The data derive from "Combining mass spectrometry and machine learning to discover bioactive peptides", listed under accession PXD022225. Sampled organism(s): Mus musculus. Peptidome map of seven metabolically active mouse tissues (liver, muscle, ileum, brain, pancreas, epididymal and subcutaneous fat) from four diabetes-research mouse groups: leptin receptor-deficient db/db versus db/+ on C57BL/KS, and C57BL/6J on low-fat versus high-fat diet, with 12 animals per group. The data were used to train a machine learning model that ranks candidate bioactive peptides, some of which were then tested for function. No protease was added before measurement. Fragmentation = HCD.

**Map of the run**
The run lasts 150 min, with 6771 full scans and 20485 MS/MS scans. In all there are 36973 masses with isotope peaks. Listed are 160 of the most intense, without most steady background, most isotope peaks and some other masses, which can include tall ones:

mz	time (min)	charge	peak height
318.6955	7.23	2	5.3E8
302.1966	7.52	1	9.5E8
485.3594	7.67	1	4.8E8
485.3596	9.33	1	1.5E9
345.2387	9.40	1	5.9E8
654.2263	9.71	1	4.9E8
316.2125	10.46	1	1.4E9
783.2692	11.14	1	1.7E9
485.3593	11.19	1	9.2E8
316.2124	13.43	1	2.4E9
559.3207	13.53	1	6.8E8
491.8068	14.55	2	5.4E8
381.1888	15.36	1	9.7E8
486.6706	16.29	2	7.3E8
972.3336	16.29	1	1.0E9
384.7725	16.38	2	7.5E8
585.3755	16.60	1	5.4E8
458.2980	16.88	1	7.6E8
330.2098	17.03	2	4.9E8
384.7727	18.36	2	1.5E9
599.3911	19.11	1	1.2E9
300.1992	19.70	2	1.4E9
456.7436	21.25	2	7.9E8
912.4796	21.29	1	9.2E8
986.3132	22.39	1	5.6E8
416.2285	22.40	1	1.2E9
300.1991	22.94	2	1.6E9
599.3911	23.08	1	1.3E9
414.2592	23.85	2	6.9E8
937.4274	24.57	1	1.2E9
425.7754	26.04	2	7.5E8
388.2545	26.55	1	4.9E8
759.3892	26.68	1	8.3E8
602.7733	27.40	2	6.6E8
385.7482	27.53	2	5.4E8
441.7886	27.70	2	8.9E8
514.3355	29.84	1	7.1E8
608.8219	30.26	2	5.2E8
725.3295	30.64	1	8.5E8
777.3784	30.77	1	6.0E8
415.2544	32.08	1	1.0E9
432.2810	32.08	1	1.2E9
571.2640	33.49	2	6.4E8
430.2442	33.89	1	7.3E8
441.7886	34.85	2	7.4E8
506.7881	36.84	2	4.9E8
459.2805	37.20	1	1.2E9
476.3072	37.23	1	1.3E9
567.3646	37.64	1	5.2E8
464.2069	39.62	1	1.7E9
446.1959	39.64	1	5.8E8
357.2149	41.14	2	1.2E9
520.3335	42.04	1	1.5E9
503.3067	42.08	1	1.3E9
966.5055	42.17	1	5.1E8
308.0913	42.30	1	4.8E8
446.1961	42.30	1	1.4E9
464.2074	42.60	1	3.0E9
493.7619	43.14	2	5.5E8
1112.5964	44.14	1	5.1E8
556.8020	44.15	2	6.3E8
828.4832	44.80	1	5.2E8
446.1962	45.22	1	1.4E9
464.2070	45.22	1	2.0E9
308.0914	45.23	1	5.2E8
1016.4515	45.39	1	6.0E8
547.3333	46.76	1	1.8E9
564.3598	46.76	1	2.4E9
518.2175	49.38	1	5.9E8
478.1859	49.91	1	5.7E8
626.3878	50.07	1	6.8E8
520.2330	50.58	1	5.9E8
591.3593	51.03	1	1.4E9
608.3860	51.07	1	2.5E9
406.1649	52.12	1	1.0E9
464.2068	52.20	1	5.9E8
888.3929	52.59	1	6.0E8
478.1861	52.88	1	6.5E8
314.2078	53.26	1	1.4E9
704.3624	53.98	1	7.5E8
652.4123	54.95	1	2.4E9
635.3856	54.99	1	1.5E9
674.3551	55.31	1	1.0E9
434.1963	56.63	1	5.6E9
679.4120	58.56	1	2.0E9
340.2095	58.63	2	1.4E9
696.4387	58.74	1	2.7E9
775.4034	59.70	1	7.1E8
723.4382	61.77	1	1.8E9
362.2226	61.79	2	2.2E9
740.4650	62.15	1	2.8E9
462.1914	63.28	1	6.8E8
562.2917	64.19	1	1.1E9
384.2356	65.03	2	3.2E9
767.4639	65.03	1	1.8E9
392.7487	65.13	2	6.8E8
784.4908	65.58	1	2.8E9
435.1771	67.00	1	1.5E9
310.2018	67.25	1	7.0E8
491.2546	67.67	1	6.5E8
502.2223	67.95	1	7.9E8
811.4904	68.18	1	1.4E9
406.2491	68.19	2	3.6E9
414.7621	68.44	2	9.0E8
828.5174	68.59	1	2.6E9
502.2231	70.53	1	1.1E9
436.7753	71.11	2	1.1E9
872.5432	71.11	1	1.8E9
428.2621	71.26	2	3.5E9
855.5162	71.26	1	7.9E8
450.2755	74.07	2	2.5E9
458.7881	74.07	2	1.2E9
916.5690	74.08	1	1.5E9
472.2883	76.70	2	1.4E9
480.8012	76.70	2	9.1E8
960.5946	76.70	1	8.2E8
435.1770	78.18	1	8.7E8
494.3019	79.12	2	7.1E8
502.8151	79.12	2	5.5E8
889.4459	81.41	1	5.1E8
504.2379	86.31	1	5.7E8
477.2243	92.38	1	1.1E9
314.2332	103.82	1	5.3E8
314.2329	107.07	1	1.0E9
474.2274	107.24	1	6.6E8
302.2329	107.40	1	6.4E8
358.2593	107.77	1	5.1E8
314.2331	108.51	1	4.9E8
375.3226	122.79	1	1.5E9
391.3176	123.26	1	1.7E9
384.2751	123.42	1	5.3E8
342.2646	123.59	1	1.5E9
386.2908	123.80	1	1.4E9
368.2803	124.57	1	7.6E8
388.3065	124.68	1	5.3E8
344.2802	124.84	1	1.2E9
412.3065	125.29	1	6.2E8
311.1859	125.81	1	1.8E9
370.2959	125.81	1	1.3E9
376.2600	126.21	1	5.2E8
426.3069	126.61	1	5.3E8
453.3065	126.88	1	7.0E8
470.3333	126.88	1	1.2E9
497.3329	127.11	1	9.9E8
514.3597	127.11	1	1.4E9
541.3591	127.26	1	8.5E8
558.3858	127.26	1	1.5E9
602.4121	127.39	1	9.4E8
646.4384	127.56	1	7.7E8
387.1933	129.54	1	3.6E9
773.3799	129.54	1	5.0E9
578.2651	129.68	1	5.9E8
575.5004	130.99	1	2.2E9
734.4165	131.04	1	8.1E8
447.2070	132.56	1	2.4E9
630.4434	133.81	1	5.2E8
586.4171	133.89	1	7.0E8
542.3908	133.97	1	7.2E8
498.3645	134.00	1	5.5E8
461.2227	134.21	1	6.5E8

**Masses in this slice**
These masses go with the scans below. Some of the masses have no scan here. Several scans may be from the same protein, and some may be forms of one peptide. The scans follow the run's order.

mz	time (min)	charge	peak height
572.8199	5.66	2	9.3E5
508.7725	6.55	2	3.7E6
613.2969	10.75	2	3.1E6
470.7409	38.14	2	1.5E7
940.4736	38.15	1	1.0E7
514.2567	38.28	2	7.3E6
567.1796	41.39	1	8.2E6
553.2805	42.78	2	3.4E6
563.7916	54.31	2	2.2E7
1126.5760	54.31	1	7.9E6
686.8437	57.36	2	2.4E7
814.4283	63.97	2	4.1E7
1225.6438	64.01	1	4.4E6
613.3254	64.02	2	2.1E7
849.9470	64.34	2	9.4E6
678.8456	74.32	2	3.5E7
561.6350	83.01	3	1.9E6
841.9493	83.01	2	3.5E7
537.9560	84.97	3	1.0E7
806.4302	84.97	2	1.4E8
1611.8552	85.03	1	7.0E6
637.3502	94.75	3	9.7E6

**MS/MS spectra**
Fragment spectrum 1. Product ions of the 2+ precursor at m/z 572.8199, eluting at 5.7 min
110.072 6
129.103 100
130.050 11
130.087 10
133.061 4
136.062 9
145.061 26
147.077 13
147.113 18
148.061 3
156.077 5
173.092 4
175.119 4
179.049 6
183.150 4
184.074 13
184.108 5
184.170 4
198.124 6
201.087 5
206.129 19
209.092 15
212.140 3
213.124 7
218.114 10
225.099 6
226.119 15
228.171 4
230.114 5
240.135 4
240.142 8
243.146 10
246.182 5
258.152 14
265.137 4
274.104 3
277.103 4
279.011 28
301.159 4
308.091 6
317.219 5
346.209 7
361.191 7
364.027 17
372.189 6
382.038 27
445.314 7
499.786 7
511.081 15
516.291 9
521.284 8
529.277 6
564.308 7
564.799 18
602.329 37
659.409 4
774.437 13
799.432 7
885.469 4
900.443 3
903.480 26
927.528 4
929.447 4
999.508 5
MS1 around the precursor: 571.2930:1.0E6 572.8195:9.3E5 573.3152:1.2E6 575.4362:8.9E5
Peak assignments: 147.077 = y1, 130.050 = y1-NH3, 218.114 = y2, 564.308 = precursor-NH3(2+), 499.786 = b9(2+), 346.209 = y3, 799.432 = b7, 201.087 = y2-NH3, 999.508 = y9-NH3, 228.171 = b2, 927.528 = b8, 900.443 = y8-NH3
Sequences that fit:
- KVQQSEVKAQ (prob. 0.90)

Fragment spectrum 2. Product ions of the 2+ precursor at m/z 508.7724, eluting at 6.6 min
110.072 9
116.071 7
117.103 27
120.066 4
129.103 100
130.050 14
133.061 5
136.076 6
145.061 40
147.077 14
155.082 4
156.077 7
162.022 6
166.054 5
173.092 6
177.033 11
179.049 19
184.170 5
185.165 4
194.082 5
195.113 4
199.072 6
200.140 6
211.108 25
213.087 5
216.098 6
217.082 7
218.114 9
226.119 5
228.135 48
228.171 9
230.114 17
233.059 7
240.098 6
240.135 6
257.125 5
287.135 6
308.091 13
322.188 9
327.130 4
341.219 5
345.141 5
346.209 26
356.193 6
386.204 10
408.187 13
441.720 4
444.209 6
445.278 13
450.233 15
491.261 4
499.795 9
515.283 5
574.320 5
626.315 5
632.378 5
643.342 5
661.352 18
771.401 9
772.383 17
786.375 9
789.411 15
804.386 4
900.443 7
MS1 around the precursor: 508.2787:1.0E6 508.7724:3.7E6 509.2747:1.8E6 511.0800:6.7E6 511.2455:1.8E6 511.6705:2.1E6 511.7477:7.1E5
Compared with scan 1, the neutral mass is about 128.09 Da lighter. The peaks in common include that scan's y1, y2 and y3.
Peak assignments: 228.135 = b2, 346.209 = y3, 211.108 = b2-NH3, 661.352 = y6, 772.383 = y7-NH3, 789.411 = y7, 450.233 = y8-H2O(2+), 147.077 = y1, 130.050 = y1-NH3, 445.278 = y4, 386.204 = y7-H2O(2+), 771.401 = y7-H2O, 218.114 = y2, 900.443 = y8-NH3, 200.140 = a2, 444.209 = internal QSEV, 356.193 = b3, 574.320 = y5, 345.141 = internal QSE, 643.342 = y6-H2O, 327.130 = internal QSE-H2O
Sequences that fit:
- VQQSEVKAQ (prob. 0.99)

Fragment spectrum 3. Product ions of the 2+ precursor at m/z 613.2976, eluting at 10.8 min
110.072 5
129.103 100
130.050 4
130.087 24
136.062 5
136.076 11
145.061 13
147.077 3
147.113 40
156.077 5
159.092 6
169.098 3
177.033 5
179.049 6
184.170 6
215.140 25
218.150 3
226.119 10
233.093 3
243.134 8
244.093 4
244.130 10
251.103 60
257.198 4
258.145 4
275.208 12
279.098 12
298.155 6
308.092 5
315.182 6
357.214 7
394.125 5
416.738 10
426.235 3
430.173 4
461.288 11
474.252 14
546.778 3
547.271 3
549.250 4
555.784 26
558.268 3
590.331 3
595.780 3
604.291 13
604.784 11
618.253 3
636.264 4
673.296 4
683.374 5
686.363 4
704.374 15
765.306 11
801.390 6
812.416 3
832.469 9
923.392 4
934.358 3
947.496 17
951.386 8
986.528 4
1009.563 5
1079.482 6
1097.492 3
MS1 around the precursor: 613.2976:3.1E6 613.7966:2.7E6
Peak assignments: 129.103 = y1-H2O, 251.103 = a2, 147.113 = y1, 555.784 = y8(2+), 130.087 = y1-NH3, 947.496 = y7, 704.374 = y5, 474.252 = y7(2+), 604.291 = precursor-H2O(2+), 279.098 = b2, 275.208 = y2, 604.784 = precursor-NH3(2+), 136.076 = Y immonium, 461.288 = y3, 765.306 = b6, 416.738 = y6(2+), 244.130 = internal DK, 832.469 = y6, 951.386 = b7, 159.092 = W immonium, 315.182 = internal WK, 1079.482 = b8, 394.125 = b3, 430.173 = internal NEW, 636.264 = b5, 686.363 = y5-H2O, 257.198 = y2-H2O, 244.093 = internal NE, 923.392 = a7, 934.358 = b7-NH3, 546.778 = y8-H2O(2+), 590.331 = y4, 618.253 = b5-H2O, 547.271 = y8-NH3(2+), 558.268 = internal KNEW
Sequences that fit:
- DYDKNEWKK (prob. 0.99)

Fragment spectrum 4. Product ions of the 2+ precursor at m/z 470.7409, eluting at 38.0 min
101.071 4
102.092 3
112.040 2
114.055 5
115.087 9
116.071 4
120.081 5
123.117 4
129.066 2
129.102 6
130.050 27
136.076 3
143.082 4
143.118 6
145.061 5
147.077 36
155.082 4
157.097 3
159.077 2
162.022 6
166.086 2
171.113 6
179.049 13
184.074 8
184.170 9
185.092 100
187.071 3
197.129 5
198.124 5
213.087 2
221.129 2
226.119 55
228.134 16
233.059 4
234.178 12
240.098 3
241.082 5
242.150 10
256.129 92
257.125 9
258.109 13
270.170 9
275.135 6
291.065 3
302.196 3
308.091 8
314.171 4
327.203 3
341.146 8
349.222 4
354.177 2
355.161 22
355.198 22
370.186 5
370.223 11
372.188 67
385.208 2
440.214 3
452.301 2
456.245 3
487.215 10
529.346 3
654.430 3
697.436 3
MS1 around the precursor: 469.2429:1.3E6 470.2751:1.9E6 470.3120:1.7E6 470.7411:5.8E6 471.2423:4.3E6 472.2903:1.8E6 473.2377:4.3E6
Peak assignments: 185.092 = b2, 256.129 = b3, 372.188 = y3, 226.119 = internal PQ, 147.077 = y1, 130.050 = y1-NH3, 355.198 = b4, 355.161 = y3-NH3, 228.134 = a3, 258.109 = y2-NH3, 487.215 = y4, 242.150 = internal AAV, 115.087 = internal AA-CO, 257.125 = y2-H2O, 341.146 = internal DPQ, 143.118 = internal AV-CO, 275.135 = y2, 171.113 = internal AV, 198.124 = internal PQ-CO, 114.055 = b1, 143.082 = internal AA, 101.071 = Q immonium, 314.171 = internal VVD, 327.203 = a4, 157.097 = a2, 440.214 = internal VDPQ, 213.087 = internal DP, 385.208 = internal AVVD, 354.177 = y3-H2O, 129.066 = y1-H2O
Sequences that fit:
- [Acetyl]-AAAVVDPQQ (prob. 0.99)

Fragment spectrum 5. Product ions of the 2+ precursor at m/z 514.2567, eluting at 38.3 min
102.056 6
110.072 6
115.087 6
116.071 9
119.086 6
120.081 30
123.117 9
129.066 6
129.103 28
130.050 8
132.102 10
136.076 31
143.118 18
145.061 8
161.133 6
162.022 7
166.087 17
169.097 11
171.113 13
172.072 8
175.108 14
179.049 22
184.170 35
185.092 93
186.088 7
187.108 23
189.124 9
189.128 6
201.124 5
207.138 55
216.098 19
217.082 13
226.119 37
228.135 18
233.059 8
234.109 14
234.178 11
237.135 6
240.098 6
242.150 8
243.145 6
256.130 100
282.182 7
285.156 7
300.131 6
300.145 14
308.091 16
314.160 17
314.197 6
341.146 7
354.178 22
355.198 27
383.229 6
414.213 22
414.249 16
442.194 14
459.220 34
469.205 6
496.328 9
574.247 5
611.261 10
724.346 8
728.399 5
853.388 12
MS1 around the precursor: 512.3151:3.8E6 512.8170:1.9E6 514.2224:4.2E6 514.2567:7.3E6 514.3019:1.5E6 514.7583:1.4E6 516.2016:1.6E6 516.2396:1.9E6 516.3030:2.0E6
Against scan 4, this peptide measures about 87.03 Da heavier. The peaks in common include that scan's b2, b3 and b4. Moved by the same mass: that scan's y1 to 234.109 (y2 here), y3 to 459.220 (y4 here), y4 to 574.247 (y5 here).
Peak assignments: 256.130 = b3, 185.092 = b2, 459.220 = y4, 355.198 = b4, 354.178 = internal PQQ, 216.098 = y2-H2O, 228.135 = a3, 234.109 = y2, 442.194 = y4-NH3, 217.082 = y2-NH3, 242.150 = internal AAV, 341.146 = internal DPQ, 469.205 = internal DPQQ, 574.247 = y5
Sequences that fit:
- [Acetyl]-AAAVVDPQQS (prob. 0.99)

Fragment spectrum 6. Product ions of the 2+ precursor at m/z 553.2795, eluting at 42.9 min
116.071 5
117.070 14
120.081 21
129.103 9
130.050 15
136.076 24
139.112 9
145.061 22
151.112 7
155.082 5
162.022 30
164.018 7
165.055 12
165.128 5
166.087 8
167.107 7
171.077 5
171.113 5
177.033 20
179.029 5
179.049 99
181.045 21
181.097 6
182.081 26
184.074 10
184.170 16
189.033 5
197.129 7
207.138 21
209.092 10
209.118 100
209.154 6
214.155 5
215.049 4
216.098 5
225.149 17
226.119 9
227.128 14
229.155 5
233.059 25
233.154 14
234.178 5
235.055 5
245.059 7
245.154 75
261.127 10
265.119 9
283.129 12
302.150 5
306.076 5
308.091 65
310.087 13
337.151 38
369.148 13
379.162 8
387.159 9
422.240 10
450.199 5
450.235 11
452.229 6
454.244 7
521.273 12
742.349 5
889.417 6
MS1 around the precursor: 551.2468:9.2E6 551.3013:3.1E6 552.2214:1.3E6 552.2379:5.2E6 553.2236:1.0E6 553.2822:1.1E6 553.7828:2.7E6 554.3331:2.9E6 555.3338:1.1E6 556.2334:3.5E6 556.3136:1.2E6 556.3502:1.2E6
Peak assignments: 337.151 = b3-H2O, 182.081 = y1, 136.076 = Y immonium, 521.273 = b5-H2O, 283.129 = y2, 450.235 = b4-H2O, 209.092 = b2-H2O, 265.119 = y2-H2O, 379.162 = y3-H2O, 450.199 = y4-H2O
Sequences that fit:
- EPQIAVANTY (prob. 0.60)

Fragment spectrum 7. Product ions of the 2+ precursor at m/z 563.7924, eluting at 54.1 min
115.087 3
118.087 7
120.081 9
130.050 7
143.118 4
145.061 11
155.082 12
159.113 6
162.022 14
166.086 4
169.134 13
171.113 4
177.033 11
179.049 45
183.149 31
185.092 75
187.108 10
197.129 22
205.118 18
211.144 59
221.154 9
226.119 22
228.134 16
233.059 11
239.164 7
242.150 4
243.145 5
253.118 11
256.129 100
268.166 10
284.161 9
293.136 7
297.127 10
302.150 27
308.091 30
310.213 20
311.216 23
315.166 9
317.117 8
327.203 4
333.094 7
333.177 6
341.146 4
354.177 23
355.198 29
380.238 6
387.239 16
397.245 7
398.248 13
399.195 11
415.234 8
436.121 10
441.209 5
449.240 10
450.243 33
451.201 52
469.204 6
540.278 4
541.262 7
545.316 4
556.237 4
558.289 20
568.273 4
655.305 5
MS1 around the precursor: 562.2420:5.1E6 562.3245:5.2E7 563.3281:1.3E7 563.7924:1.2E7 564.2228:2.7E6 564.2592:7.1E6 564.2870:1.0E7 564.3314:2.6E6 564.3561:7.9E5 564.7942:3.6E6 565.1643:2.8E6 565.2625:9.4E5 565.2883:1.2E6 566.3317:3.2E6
Against scan 5, the neutral mass is about 99.07 Da heavier. Shared peaks include scan 5's b2, b3 and b4. Moved by the same mass: scan 5's y2 to 333.177 (y3 here), y4 to 558.289 (y5 here).
Peak assignments: 256.129 = b3, 185.092 = b2, 355.198 = b4, 354.177 = internal PQQ, 558.289 = y5, 205.118 = y2, 228.134 = a3, 187.108 = y2-H2O, 315.166 = y3-H2O, 118.087 = y1, 541.262 = y5-NH3, 333.177 = y3, 469.204 = internal DPQQ, 441.209 = internal PQQS, 655.305 = y6-H2O, 540.278 = y5-H2O, 341.146 = internal DPQ, 242.150 = internal AAV, 327.203 = a4
Sequences that fit:
- [Acetyl]-AAAVVDPQQSV (prob. 0.99)

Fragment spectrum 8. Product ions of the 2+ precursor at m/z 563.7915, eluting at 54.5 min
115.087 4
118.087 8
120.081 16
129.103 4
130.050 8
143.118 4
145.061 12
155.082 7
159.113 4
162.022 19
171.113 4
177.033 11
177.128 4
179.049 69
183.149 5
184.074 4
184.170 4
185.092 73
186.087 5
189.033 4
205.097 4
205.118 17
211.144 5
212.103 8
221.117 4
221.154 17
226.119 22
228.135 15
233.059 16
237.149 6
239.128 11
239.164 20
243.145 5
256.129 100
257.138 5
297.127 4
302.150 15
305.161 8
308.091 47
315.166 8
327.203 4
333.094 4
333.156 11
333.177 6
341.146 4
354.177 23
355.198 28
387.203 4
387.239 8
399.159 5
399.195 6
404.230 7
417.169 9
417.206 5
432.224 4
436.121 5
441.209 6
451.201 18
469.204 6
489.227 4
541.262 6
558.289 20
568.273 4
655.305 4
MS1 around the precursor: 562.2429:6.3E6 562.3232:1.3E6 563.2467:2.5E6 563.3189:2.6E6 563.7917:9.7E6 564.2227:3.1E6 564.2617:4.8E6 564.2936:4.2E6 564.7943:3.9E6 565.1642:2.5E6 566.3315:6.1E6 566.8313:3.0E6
Same precursor as scan 7 and at about the same time. Shared peaks include scan 7's b2, b3, b4, y1, y2, y3 and y5.
Peak assignments: 256.129 = b3, 185.092 = b2, 355.198 = b4, 354.177 = internal PQQ, 558.289 = y5, 205.118 = y2, 228.135 = a3, 118.087 = y1, 315.166 = y3-H2O, 469.204 = internal DPQQ, 333.177 = y3, 541.262 = y5-NH3, 441.209 = internal PQQS, 341.146 = internal DPQ, 655.305 = y6-H2O, 327.203 = a4
Sequences that fit:
- [Acetyl]-AAAVVDPQQSV (prob. 0.99)

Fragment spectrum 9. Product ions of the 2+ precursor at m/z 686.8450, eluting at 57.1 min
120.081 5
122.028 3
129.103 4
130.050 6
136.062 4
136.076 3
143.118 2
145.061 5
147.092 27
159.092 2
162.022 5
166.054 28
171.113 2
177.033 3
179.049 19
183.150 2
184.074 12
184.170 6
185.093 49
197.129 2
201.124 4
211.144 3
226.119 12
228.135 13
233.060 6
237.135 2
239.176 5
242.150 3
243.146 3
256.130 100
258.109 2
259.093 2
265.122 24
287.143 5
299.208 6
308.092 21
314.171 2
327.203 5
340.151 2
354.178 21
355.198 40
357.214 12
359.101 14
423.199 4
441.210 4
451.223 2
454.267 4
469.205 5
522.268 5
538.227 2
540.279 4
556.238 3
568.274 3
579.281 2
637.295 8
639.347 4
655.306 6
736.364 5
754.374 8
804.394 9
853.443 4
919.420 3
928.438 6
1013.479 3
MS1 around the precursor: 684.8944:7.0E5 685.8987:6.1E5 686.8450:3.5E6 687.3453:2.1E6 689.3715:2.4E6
Relative to scan 7, the neutral mass is about 246.11 Da heavier. The peaks in common include scan 7's b2, b3 and b4. Shifted by that mass: scan 7's y2 to 451.223 (y4 here), y3 to 579.281 (y5 here), y5 to 804.394 (y7 here).
Peak assignments: 256.130 = b3, 185.093 = b2, 355.198 = b4, 166.054 = y1, 265.122 = y2, 354.178 = internal PQQ, 228.135 = a3, 226.119 = internal PQ, 804.394 = y7, 327.203 = a4, 469.205 = internal DPQQ, 540.279 = internal PQQSV, 639.347 = internal PQQSVV, 441.210 = internal PQQS, 201.124 = y2-CH4SO, 454.267 = b5, 242.150 = internal AAV, 919.420 = y8, 143.118 = internal AV-CO, 579.281 = y5, 451.223 = y4, 314.171 = internal VVD, 171.113 = internal AV
Sequences that fit:
- [Acetyl]-AAAVVDPQQSVVM[Oxidation] (prob. 0.99)

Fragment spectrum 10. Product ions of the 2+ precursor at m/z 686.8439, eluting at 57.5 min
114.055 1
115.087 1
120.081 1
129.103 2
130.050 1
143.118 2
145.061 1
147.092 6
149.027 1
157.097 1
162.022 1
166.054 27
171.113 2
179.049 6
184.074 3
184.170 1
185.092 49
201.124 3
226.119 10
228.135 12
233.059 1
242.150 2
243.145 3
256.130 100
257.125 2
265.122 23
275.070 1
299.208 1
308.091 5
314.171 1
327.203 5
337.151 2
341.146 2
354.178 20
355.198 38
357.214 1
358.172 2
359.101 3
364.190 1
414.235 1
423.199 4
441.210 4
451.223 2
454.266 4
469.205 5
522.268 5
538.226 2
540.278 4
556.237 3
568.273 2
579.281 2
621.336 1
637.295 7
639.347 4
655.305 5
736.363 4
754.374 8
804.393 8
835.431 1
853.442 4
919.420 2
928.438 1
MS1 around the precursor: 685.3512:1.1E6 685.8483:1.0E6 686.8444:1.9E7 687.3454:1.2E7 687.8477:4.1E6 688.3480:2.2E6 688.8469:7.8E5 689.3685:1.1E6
Same precursor as scan 9 and at about the same time. Shared peaks include that scan's b4, b5, y1, y2, y4, y5, y7 and y8.
Peak assignments: 256.130 = b3, 185.092 = b2, 355.198 = b4, 166.054 = y1, 265.122 = y2, 354.178 = internal PQQ, 228.135 = a3, 226.119 = internal PQ, 804.393 = y7, 469.205 = internal DPQQ, 327.203 = a4, 540.278 = internal PQQSV, 639.347 = internal PQQSVV, 454.266 = b5, 441.210 = internal PQQS, 201.124 = y2-CH4SO, 579.281 = y5, 451.223 = y4, 242.150 = internal AAV, 171.113 = internal AV, 919.420 = y8, 257.125 = internal QQ, 341.146 = internal DPQ, 143.118 = internal AV-CO, 314.171 = internal VVD, 414.235 = internal QSVV, 157.097 = a2, 364.190 = y3, 114.055 = b1
Sequences that fit:
- [Acetyl]-AAAVVDPQQSVVM[Oxidation] (prob. 0.99)

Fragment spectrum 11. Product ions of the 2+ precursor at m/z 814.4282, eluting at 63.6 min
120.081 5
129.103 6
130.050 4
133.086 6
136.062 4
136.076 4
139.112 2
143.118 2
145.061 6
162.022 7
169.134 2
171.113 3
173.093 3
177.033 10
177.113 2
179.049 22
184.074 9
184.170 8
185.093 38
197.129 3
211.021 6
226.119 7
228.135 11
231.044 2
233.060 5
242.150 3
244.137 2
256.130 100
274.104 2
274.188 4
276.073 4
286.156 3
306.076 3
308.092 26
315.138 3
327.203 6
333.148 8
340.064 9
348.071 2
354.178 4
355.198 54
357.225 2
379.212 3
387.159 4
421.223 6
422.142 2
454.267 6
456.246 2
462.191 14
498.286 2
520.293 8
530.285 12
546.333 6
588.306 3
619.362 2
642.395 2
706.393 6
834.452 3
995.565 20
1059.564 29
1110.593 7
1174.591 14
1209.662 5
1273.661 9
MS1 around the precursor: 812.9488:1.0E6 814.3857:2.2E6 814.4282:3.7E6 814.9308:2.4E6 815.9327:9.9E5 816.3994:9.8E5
Relative to scan 9, the neutral mass is about 255.17 Da heavier. Shared peaks include scan 9's b2, b3, b4 and b5. Shifted by that mass: scan 9's y1 to 421.223 (y3 here), y2 to 520.293 (y4 here), y4 to 706.393 (y6 here), y5 to 834.452 (y7 here), y7 to 1059.564 (y9 here).
Peak assignments: 256.130 = b3, 355.198 = b4, 185.093 = b2, 1059.564 = y9, 995.565 = y9-CH4SO, 1174.591 = y10, 530.285 = y9(2+), 228.135 = a3, 1273.661 = y11, 520.293 = y4, 1110.593 = y10-CH4SO, 226.119 = internal PQ, 421.223 = y3, 454.267 = b5, 327.203 = a4, 706.393 = y6, 1209.662 = y11-CH4SO, 354.178 = internal PQQ, 274.188 = y2, 834.452 = y7, 171.113 = internal AV, 242.150 = internal AAV, 143.118 = internal AV-CO, 619.362 = y5, 642.395 = y6-CH4SO, 498.286 = y9-CH4SO(2+), 357.225 = y3-CH4SO
Sequences that fit:
- [Acetyl]-AAAVVDPQQSVVM[Oxidation]RV (prob. 0.99)

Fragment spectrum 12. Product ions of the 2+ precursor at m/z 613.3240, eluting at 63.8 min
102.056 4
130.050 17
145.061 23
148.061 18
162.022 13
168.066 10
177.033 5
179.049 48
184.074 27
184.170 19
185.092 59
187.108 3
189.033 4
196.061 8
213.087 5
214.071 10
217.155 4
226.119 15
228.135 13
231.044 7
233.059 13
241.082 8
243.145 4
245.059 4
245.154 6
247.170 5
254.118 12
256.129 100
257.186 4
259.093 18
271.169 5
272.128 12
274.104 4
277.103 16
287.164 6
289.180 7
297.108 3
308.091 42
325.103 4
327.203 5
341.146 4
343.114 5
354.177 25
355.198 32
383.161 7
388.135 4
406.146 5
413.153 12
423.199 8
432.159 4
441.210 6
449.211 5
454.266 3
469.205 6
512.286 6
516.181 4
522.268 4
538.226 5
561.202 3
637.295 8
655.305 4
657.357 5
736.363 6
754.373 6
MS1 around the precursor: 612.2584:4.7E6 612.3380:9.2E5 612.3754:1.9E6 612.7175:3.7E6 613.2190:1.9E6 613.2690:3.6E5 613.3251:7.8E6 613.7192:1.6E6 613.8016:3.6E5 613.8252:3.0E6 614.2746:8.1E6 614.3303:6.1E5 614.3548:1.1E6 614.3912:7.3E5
Compared with scan 7, this peptide measures about 99.06 Da heavier. Recurring here: that scan's b2, b3 and b4. Shifted by that mass: scan 7's y1 to 217.155 (y2 here), y5 to 657.357 (y6 here).
Peak assignments: 256.129 = b3, 185.092 = b2, 355.198 = b4, 354.177 = internal PQQ, 228.135 = a3, 469.205 = internal DPQQ, 754.373 = y7-H2O, 441.210 = internal PQQS, 327.203 = a4, 657.357 = y6, 341.146 = internal DPQ, 217.155 = y2, 454.266 = b5
Sequences that fit:
- [Acetyl]-AAAVVDPQQSVV (prob. 0.99)

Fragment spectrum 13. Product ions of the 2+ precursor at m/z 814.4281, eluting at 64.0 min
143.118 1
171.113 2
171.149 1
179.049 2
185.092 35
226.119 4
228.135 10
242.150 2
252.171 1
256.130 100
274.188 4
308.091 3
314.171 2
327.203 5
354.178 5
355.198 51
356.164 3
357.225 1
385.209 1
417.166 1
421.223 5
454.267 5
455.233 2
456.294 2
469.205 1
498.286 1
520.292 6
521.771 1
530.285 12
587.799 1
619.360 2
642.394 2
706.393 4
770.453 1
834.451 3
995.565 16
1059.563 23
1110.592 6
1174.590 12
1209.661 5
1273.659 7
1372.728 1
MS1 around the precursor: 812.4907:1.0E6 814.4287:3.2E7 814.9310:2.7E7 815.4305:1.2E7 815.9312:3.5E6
The same precursor as scan 11 and at about the same time. Recurring here: that scan's y4, y5, y6, y7, y9, y9(2+), y10 and y11.
Peak assignments: 256.130 = b3, 355.198 = b4, 185.092 = b2, 1059.563 = y9, 995.565 = y9-CH4SO, 1174.590 = y10, 530.285 = y9(2+), 228.135 = a3, 1273.659 = y11, 1110.592 = y10-CH4SO, 520.292 = y4, 327.203 = a4, 454.267 = b5, 421.223 = y3, 1209.661 = y11-CH4SO, 354.178 = internal PQQ, 274.188 = y2, 226.119 = internal PQ, 706.393 = y6, 834.451 = y7, 242.150 = internal AAV, 456.294 = y4-CH4SO, 314.171 = internal VVD, 171.113 = internal AV, 642.394 = y6-CH4SO, 619.360 = y5, 587.799 = y10(2+), 357.225 = y3-CH4SO, 143.118 = internal AV-CO, 498.286 = y9-CH4SO(2+), 770.453 = y7-CH4SO, 521.771 = y9-NH3(2+), 469.205 = internal DPQQ, 1372.728 = y12, 385.209 = internal AVVD
Sequences that fit:
- [Acetyl]-AAAVVDPQQSVVM[Oxidation]RV (prob. 0.99)

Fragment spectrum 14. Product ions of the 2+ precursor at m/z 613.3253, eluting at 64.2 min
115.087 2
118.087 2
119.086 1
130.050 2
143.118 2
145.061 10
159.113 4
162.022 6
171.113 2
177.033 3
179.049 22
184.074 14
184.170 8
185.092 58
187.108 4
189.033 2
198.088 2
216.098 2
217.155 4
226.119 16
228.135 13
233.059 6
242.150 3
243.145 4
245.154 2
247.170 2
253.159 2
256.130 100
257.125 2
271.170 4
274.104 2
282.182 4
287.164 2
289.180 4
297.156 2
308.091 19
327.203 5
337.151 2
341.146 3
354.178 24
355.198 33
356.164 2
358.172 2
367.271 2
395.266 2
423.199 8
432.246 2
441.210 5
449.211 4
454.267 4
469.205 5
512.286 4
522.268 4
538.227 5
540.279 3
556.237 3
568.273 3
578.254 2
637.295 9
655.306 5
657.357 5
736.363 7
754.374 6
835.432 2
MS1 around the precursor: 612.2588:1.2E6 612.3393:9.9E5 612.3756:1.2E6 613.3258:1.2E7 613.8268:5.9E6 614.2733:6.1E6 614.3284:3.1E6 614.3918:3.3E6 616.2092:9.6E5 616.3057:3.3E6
Same precursor as scan 12 and at about the same time. Shared peaks include scan 12's b2, b3, b4, b5, y2 and y6.
Peak assignments: 256.130 = b3, 185.092 = b2, 355.198 = b4, 354.178 = internal PQQ, 226.119 = internal PQ, 228.135 = a3, 754.374 = y7-H2O, 441.210 = internal PQQS, 469.205 = internal DPQQ, 657.357 = y6, 327.203 = a4, 217.155 = y2, 187.108 = internal SV, 454.267 = b5, 159.113 = internal SV-CO, 242.150 = internal AAV, 341.146 = internal DPQ, 540.279 = internal PQQSV, 198.088 = internal QS-H2O, 171.113 = internal AV, 257.125 = internal QQ, 118.087 = y1, 143.118 = internal AV-CO, 432.246 = y4, 216.098 = internal QS
Sequences that fit:
- [Acetyl]-AAAVVDPQQSVV (prob. 0.99)

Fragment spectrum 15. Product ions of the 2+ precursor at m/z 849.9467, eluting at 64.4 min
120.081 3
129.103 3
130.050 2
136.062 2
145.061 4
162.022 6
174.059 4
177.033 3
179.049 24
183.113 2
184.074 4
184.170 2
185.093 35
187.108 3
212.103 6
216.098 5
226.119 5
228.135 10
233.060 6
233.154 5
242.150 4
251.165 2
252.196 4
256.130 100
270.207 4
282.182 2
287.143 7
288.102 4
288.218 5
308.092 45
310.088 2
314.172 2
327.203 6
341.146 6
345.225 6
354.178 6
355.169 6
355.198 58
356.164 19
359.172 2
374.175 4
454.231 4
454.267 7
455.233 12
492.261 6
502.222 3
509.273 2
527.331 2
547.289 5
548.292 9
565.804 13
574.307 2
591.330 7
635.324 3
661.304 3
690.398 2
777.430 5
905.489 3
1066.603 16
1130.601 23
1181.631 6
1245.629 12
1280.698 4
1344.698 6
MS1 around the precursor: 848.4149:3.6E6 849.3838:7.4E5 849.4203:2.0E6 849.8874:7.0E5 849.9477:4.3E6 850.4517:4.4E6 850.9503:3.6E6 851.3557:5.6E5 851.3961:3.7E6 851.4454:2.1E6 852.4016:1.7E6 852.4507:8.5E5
Relative to scan 11, this peptide measures about 71.04 Da heavier. Recurring here: that scan's b2, b3, b4 and b5. Moved by the same mass: that scan's y2 to 345.225 (y3 here), y3 to 492.261 (y4 here), y4 to 591.330 (y5 here), y5 to 690.398 (y6 here), y6 to 777.430 (y7 here).
Peak assignments: 256.130 = b3, 355.198 = b4, 185.093 = b2, 1130.601 = y10, 1066.603 = y10-CH4SO, 565.804 = y10(2+), 1245.629 = y11, 228.135 = a3, 591.330 = y5, 454.267 = b5, 1344.698 = y12, 327.203 = a4, 354.178 = internal PQQ, 1181.631 = y11-CH4SO, 341.146 = internal DPQ, 345.225 = y3, 492.261 = y4, 226.119 = internal PQ, 777.430 = y7, 216.098 = internal QS, 1280.698 = y12-CH4SO, 242.150 = internal AAV, 905.489 = y8, 187.108 = internal SV, 314.172 = internal VVD, 527.331 = y5-CH4SO, 574.307 = y5-NH3, 690.398 = y6
Sequences that fit:
- [Acetyl]-AAAVVDPQQSVVM[Oxidation]RVA (prob. 0.99)

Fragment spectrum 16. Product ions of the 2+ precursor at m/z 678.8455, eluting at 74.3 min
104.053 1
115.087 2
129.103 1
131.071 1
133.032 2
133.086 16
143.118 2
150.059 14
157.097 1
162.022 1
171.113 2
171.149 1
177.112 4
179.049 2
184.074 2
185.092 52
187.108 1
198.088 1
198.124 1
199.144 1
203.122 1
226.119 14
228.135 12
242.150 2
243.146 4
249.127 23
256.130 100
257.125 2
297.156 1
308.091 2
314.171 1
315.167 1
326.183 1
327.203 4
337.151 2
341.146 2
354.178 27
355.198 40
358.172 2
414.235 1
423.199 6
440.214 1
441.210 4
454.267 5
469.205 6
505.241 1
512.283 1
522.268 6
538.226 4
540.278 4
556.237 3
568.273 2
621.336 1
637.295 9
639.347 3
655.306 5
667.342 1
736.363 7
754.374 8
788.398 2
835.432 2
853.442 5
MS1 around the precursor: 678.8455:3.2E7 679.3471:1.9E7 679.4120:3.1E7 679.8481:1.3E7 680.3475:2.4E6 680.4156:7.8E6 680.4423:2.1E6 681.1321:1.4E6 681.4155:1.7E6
Compared with scan 10, the neutral mass is about 16.00 Da lighter. Recurring here: that scan's b2, b3, b4 and b5. Moved by the same mass: that scan's y1 to 150.059, y2 to 249.127, y7 to 788.398.
Peak assignments: 256.130 = b3, 185.092 = b2, 355.198 = b4, 354.178 = internal PQQ, 249.127 = y2, 150.059 = y1, 226.119 = internal PQ, 228.135 = a3, 469.205 = internal DPQQ, 454.267 = b5, 327.203 = a4, 441.210 = internal PQQS, 540.278 = internal PQQSV, 639.347 = internal PQQSVV, 341.146 = internal DPQ, 257.125 = internal QQ, 788.398 = y7, 242.150 = internal AAV, 171.113 = internal AV, 143.118 = internal AV-CO, 171.149 = internal VV-CO, 199.144 = internal VV, 315.167 = internal QSV, 414.235 = internal QSVV, 157.097 = a2, 297.156 = internal QSV-H2O, 187.108 = internal SV, 104.053 = M immonium, 314.171 = internal VVD, 440.214 = internal VDPQ, 198.124 = internal PQ-CO
Sequences that fit:
- [Acetyl]-AAAVVDPQQSVVM (prob. 0.99)

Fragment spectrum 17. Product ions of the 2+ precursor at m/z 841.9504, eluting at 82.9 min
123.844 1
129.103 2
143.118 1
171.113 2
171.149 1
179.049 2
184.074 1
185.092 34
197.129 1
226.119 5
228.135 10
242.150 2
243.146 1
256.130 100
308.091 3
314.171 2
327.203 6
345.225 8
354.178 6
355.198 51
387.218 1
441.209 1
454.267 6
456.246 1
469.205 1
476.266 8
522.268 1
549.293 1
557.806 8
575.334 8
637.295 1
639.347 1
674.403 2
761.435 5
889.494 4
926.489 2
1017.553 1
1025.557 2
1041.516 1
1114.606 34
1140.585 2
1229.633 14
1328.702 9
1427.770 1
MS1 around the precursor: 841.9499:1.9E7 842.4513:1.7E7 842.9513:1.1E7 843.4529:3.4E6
Compared with scan 15, the neutral mass is about 15.99 Da lighter. The peaks in common include that scan's b2, b3, b4, b5 and y3. Shifted by that mass: scan 15's y4 to 476.266, y5 to 575.334, y6 to 674.403, y7 to 761.435, y8 to 889.494.
Peak assignments: 256.130 = b3, 355.198 = b4, 1114.606 = y10, 185.092 = b2, 1229.633 = y11, 228.135 = a3, 1328.702 = y12, 345.225 = y3, 476.266 = y4, 575.334 = y5, 557.806 = y10(2+), 327.203 = a4, 454.267 = b5, 354.178 = internal PQQ, 226.119 = internal PQ, 761.435 = y7, 889.494 = y8, 242.150 = internal AAV, 674.403 = y6, 171.113 = y2-H2O, 314.171 = internal VVD, 1427.770 = y13, 639.347 = internal PQQSVV, 469.205 = internal DPQQ, 441.209 = internal PQQS, 1017.553 = y9, 387.218 = internal VMR, 549.293 = y10-NH3(2+)
Sequences that fit:
- [Acetyl]-AAAVVDPQQSVVMRVA (prob. 0.99)

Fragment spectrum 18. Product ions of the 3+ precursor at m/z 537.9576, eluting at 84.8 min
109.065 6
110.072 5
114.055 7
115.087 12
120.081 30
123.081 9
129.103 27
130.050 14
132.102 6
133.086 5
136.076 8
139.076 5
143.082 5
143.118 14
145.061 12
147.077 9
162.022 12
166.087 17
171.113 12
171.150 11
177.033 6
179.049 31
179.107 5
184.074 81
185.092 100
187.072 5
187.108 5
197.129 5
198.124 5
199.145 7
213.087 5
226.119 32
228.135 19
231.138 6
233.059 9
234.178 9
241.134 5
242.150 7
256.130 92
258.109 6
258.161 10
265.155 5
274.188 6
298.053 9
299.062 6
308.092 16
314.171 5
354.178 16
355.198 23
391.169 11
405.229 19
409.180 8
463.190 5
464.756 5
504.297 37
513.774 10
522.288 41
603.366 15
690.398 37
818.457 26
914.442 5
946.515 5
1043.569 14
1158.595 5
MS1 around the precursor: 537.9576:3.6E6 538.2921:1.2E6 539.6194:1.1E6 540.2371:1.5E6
Compared with scan 13, this peptide measures about 15.99 Da lighter. The peaks in common include that scan's b2, b3, b4 and y2. Shifted by that mass: scan 13's y3 to 405.229, y4 to 504.297, y5 to 603.366, y6 to 690.398, y7 to 818.457.
Peak assignments: 185.092 = b2, 256.130 = b3, 522.288 = y9(2+), 504.297 = y4, 690.398 = y6, 226.119 = internal PQ, 818.457 = y7, 355.198 = b4, 405.229 = y3, 228.135 = a3, 354.178 = internal PQQ, 603.366 = y5, 1043.569 = y9, 143.118 = internal AV-CO, 115.087 = internal AA-CO, 171.113 = internal AV, 171.150 = internal VV-CO, 513.774 = y9-NH3(2+), 242.150 = internal AAV, 114.055 = b1, 199.145 = internal VV, 274.188 = y2, 946.515 = y8, 198.124 = internal PQ-CO, 143.082 = internal AA, 187.108 = internal SV, 213.087 = internal DP, 314.171 = internal VVD, 464.756 = y8-H2O(2+), 1158.595 = y10
Sequences that fit:
- [Acetyl]-AAAVVDPQQSVVMRV (prob. 0.99)

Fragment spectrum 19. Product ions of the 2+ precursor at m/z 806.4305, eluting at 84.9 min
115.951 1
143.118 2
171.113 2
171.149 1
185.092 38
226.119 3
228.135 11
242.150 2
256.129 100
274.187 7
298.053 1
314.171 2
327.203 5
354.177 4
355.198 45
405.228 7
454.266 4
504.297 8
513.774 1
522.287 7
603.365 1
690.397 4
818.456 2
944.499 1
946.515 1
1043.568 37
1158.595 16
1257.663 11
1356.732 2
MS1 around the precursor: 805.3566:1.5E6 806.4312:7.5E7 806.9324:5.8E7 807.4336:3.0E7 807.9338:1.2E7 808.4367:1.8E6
The same neutral mass as scan 18, at another charge and at about the same time. Recurring here: that scan's y4, y5, y6, y7, y8, y9, y9(2+) and y10.
Peak assignments: 256.129 = b3, 355.198 = b4, 185.092 = b2, 1043.568 = y9, 1158.595 = y10, 1257.663 = y11, 228.135 = a3, 504.297 = y4, 274.187 = y2, 522.287 = y9(2+), 405.228 = y3, 327.203 = a4, 454.266 = b5, 354.177 = internal PQQ, 690.397 = y6, 226.119 = internal PQ, 818.456 = y7, 242.150 = internal AAV, 171.113 = internal AV, 314.171 = internal VVD, 1356.732 = y12, 143.118 = internal AV-CO, 603.365 = y5, 513.774 = y9-NH3(2+), 946.515 = y8
Sequences that fit:
- [Acetyl]-AAAVVDPQQSVVMRV (prob. 0.99)

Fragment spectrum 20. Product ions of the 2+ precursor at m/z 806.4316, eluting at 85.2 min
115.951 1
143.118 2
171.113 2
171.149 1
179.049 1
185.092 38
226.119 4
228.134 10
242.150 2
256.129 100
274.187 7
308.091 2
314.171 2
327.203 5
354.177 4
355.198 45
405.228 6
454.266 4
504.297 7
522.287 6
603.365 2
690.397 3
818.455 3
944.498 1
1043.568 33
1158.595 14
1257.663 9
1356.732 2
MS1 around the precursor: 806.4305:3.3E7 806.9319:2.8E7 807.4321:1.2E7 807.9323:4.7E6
Same precursor as scan 19 and at about the same time. Recurring here: scan 19's y5, y6, y7, y9, y9(2+), y10, y11 and y12.
Peak assignments: 256.129 = b3, 355.198 = b4, 185.092 = b2, 1043.568 = y9, 1158.595 = y10, 228.134 = a3, 1257.663 = y11, 504.297 = y4, 274.187 = y2, 405.228 = y3, 522.287 = y9(2+), 327.203 = a4, 454.266 = b5, 354.177 = internal PQQ, 226.119 = internal PQ, 690.397 = y6, 818.455 = y7, 171.113 = internal AV, 242.150 = internal AAV, 143.118 = internal AV-CO, 1356.732 = y12, 314.171 = internal VVD, 603.365 = y5
Sequences that fit:
- [Acetyl]-AAAVVDPQQSVVMRV (prob. 0.99)

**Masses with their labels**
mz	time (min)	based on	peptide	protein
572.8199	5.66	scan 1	KVQQSEVKAQ	Plin2
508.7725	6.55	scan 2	VQQSEVKAQ	Plin2
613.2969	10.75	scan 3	DYDKNEWKK	Cox4i1
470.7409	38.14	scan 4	[Acetyl]-AAAVVDPQQ	Plin2
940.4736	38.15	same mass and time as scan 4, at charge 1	[Acetyl]-AAAVVDPQQ	Plin2
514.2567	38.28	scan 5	[Acetyl]-AAAVVDPQQS	Plin2
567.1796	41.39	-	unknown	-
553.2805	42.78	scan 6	EPQIAVANTY (uncertain)	Plin2, if the peptide is right
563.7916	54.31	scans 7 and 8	[Acetyl]-AAAVVDPQQSV	Plin2
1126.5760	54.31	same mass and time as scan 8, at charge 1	[Acetyl]-AAAVVDPQQSV	Plin2
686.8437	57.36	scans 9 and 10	[Acetyl]-AAAVVDPQQSVVM[Oxidation]	Plin2
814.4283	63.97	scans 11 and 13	[Acetyl]-AAAVVDPQQSVVM[Oxidation]RV	Plin2
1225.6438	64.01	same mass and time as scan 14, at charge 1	[Acetyl]-AAAVVDPQQSVV	Plin2
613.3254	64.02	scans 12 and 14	[Acetyl]-AAAVVDPQQSVV	Plin2
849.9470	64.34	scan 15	[Acetyl]-AAAVVDPQQSVVM[Oxidation]RVA	Plin2
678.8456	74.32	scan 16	[Acetyl]-AAAVVDPQQSVVM	Plin2
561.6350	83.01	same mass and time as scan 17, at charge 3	[Acetyl]-AAAVVDPQQSVVMRVA	Plin2
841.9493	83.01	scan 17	[Acetyl]-AAAVVDPQQSVVMRVA	Plin2
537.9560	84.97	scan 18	[Acetyl]-AAAVVDPQQSVVMRV	Plin2
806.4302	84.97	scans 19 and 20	[Acetyl]-AAAVVDPQQSVVMRV	Plin2
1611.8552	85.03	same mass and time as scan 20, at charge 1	[Acetyl]-AAAVVDPQQSVVMRV	Plin2
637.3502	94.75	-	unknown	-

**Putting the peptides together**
- Scans 1, 2, 4, 5, 7, 8, 9, 10, 11, 12, 13, 14, 15, 16, 17, 18, 19 and 20: 9 peptides of Perilipin-2 (Plin2, P43883). These scans cover residues 2-17 and 416-425 of its 425 residues. Scan 6 may belong here too.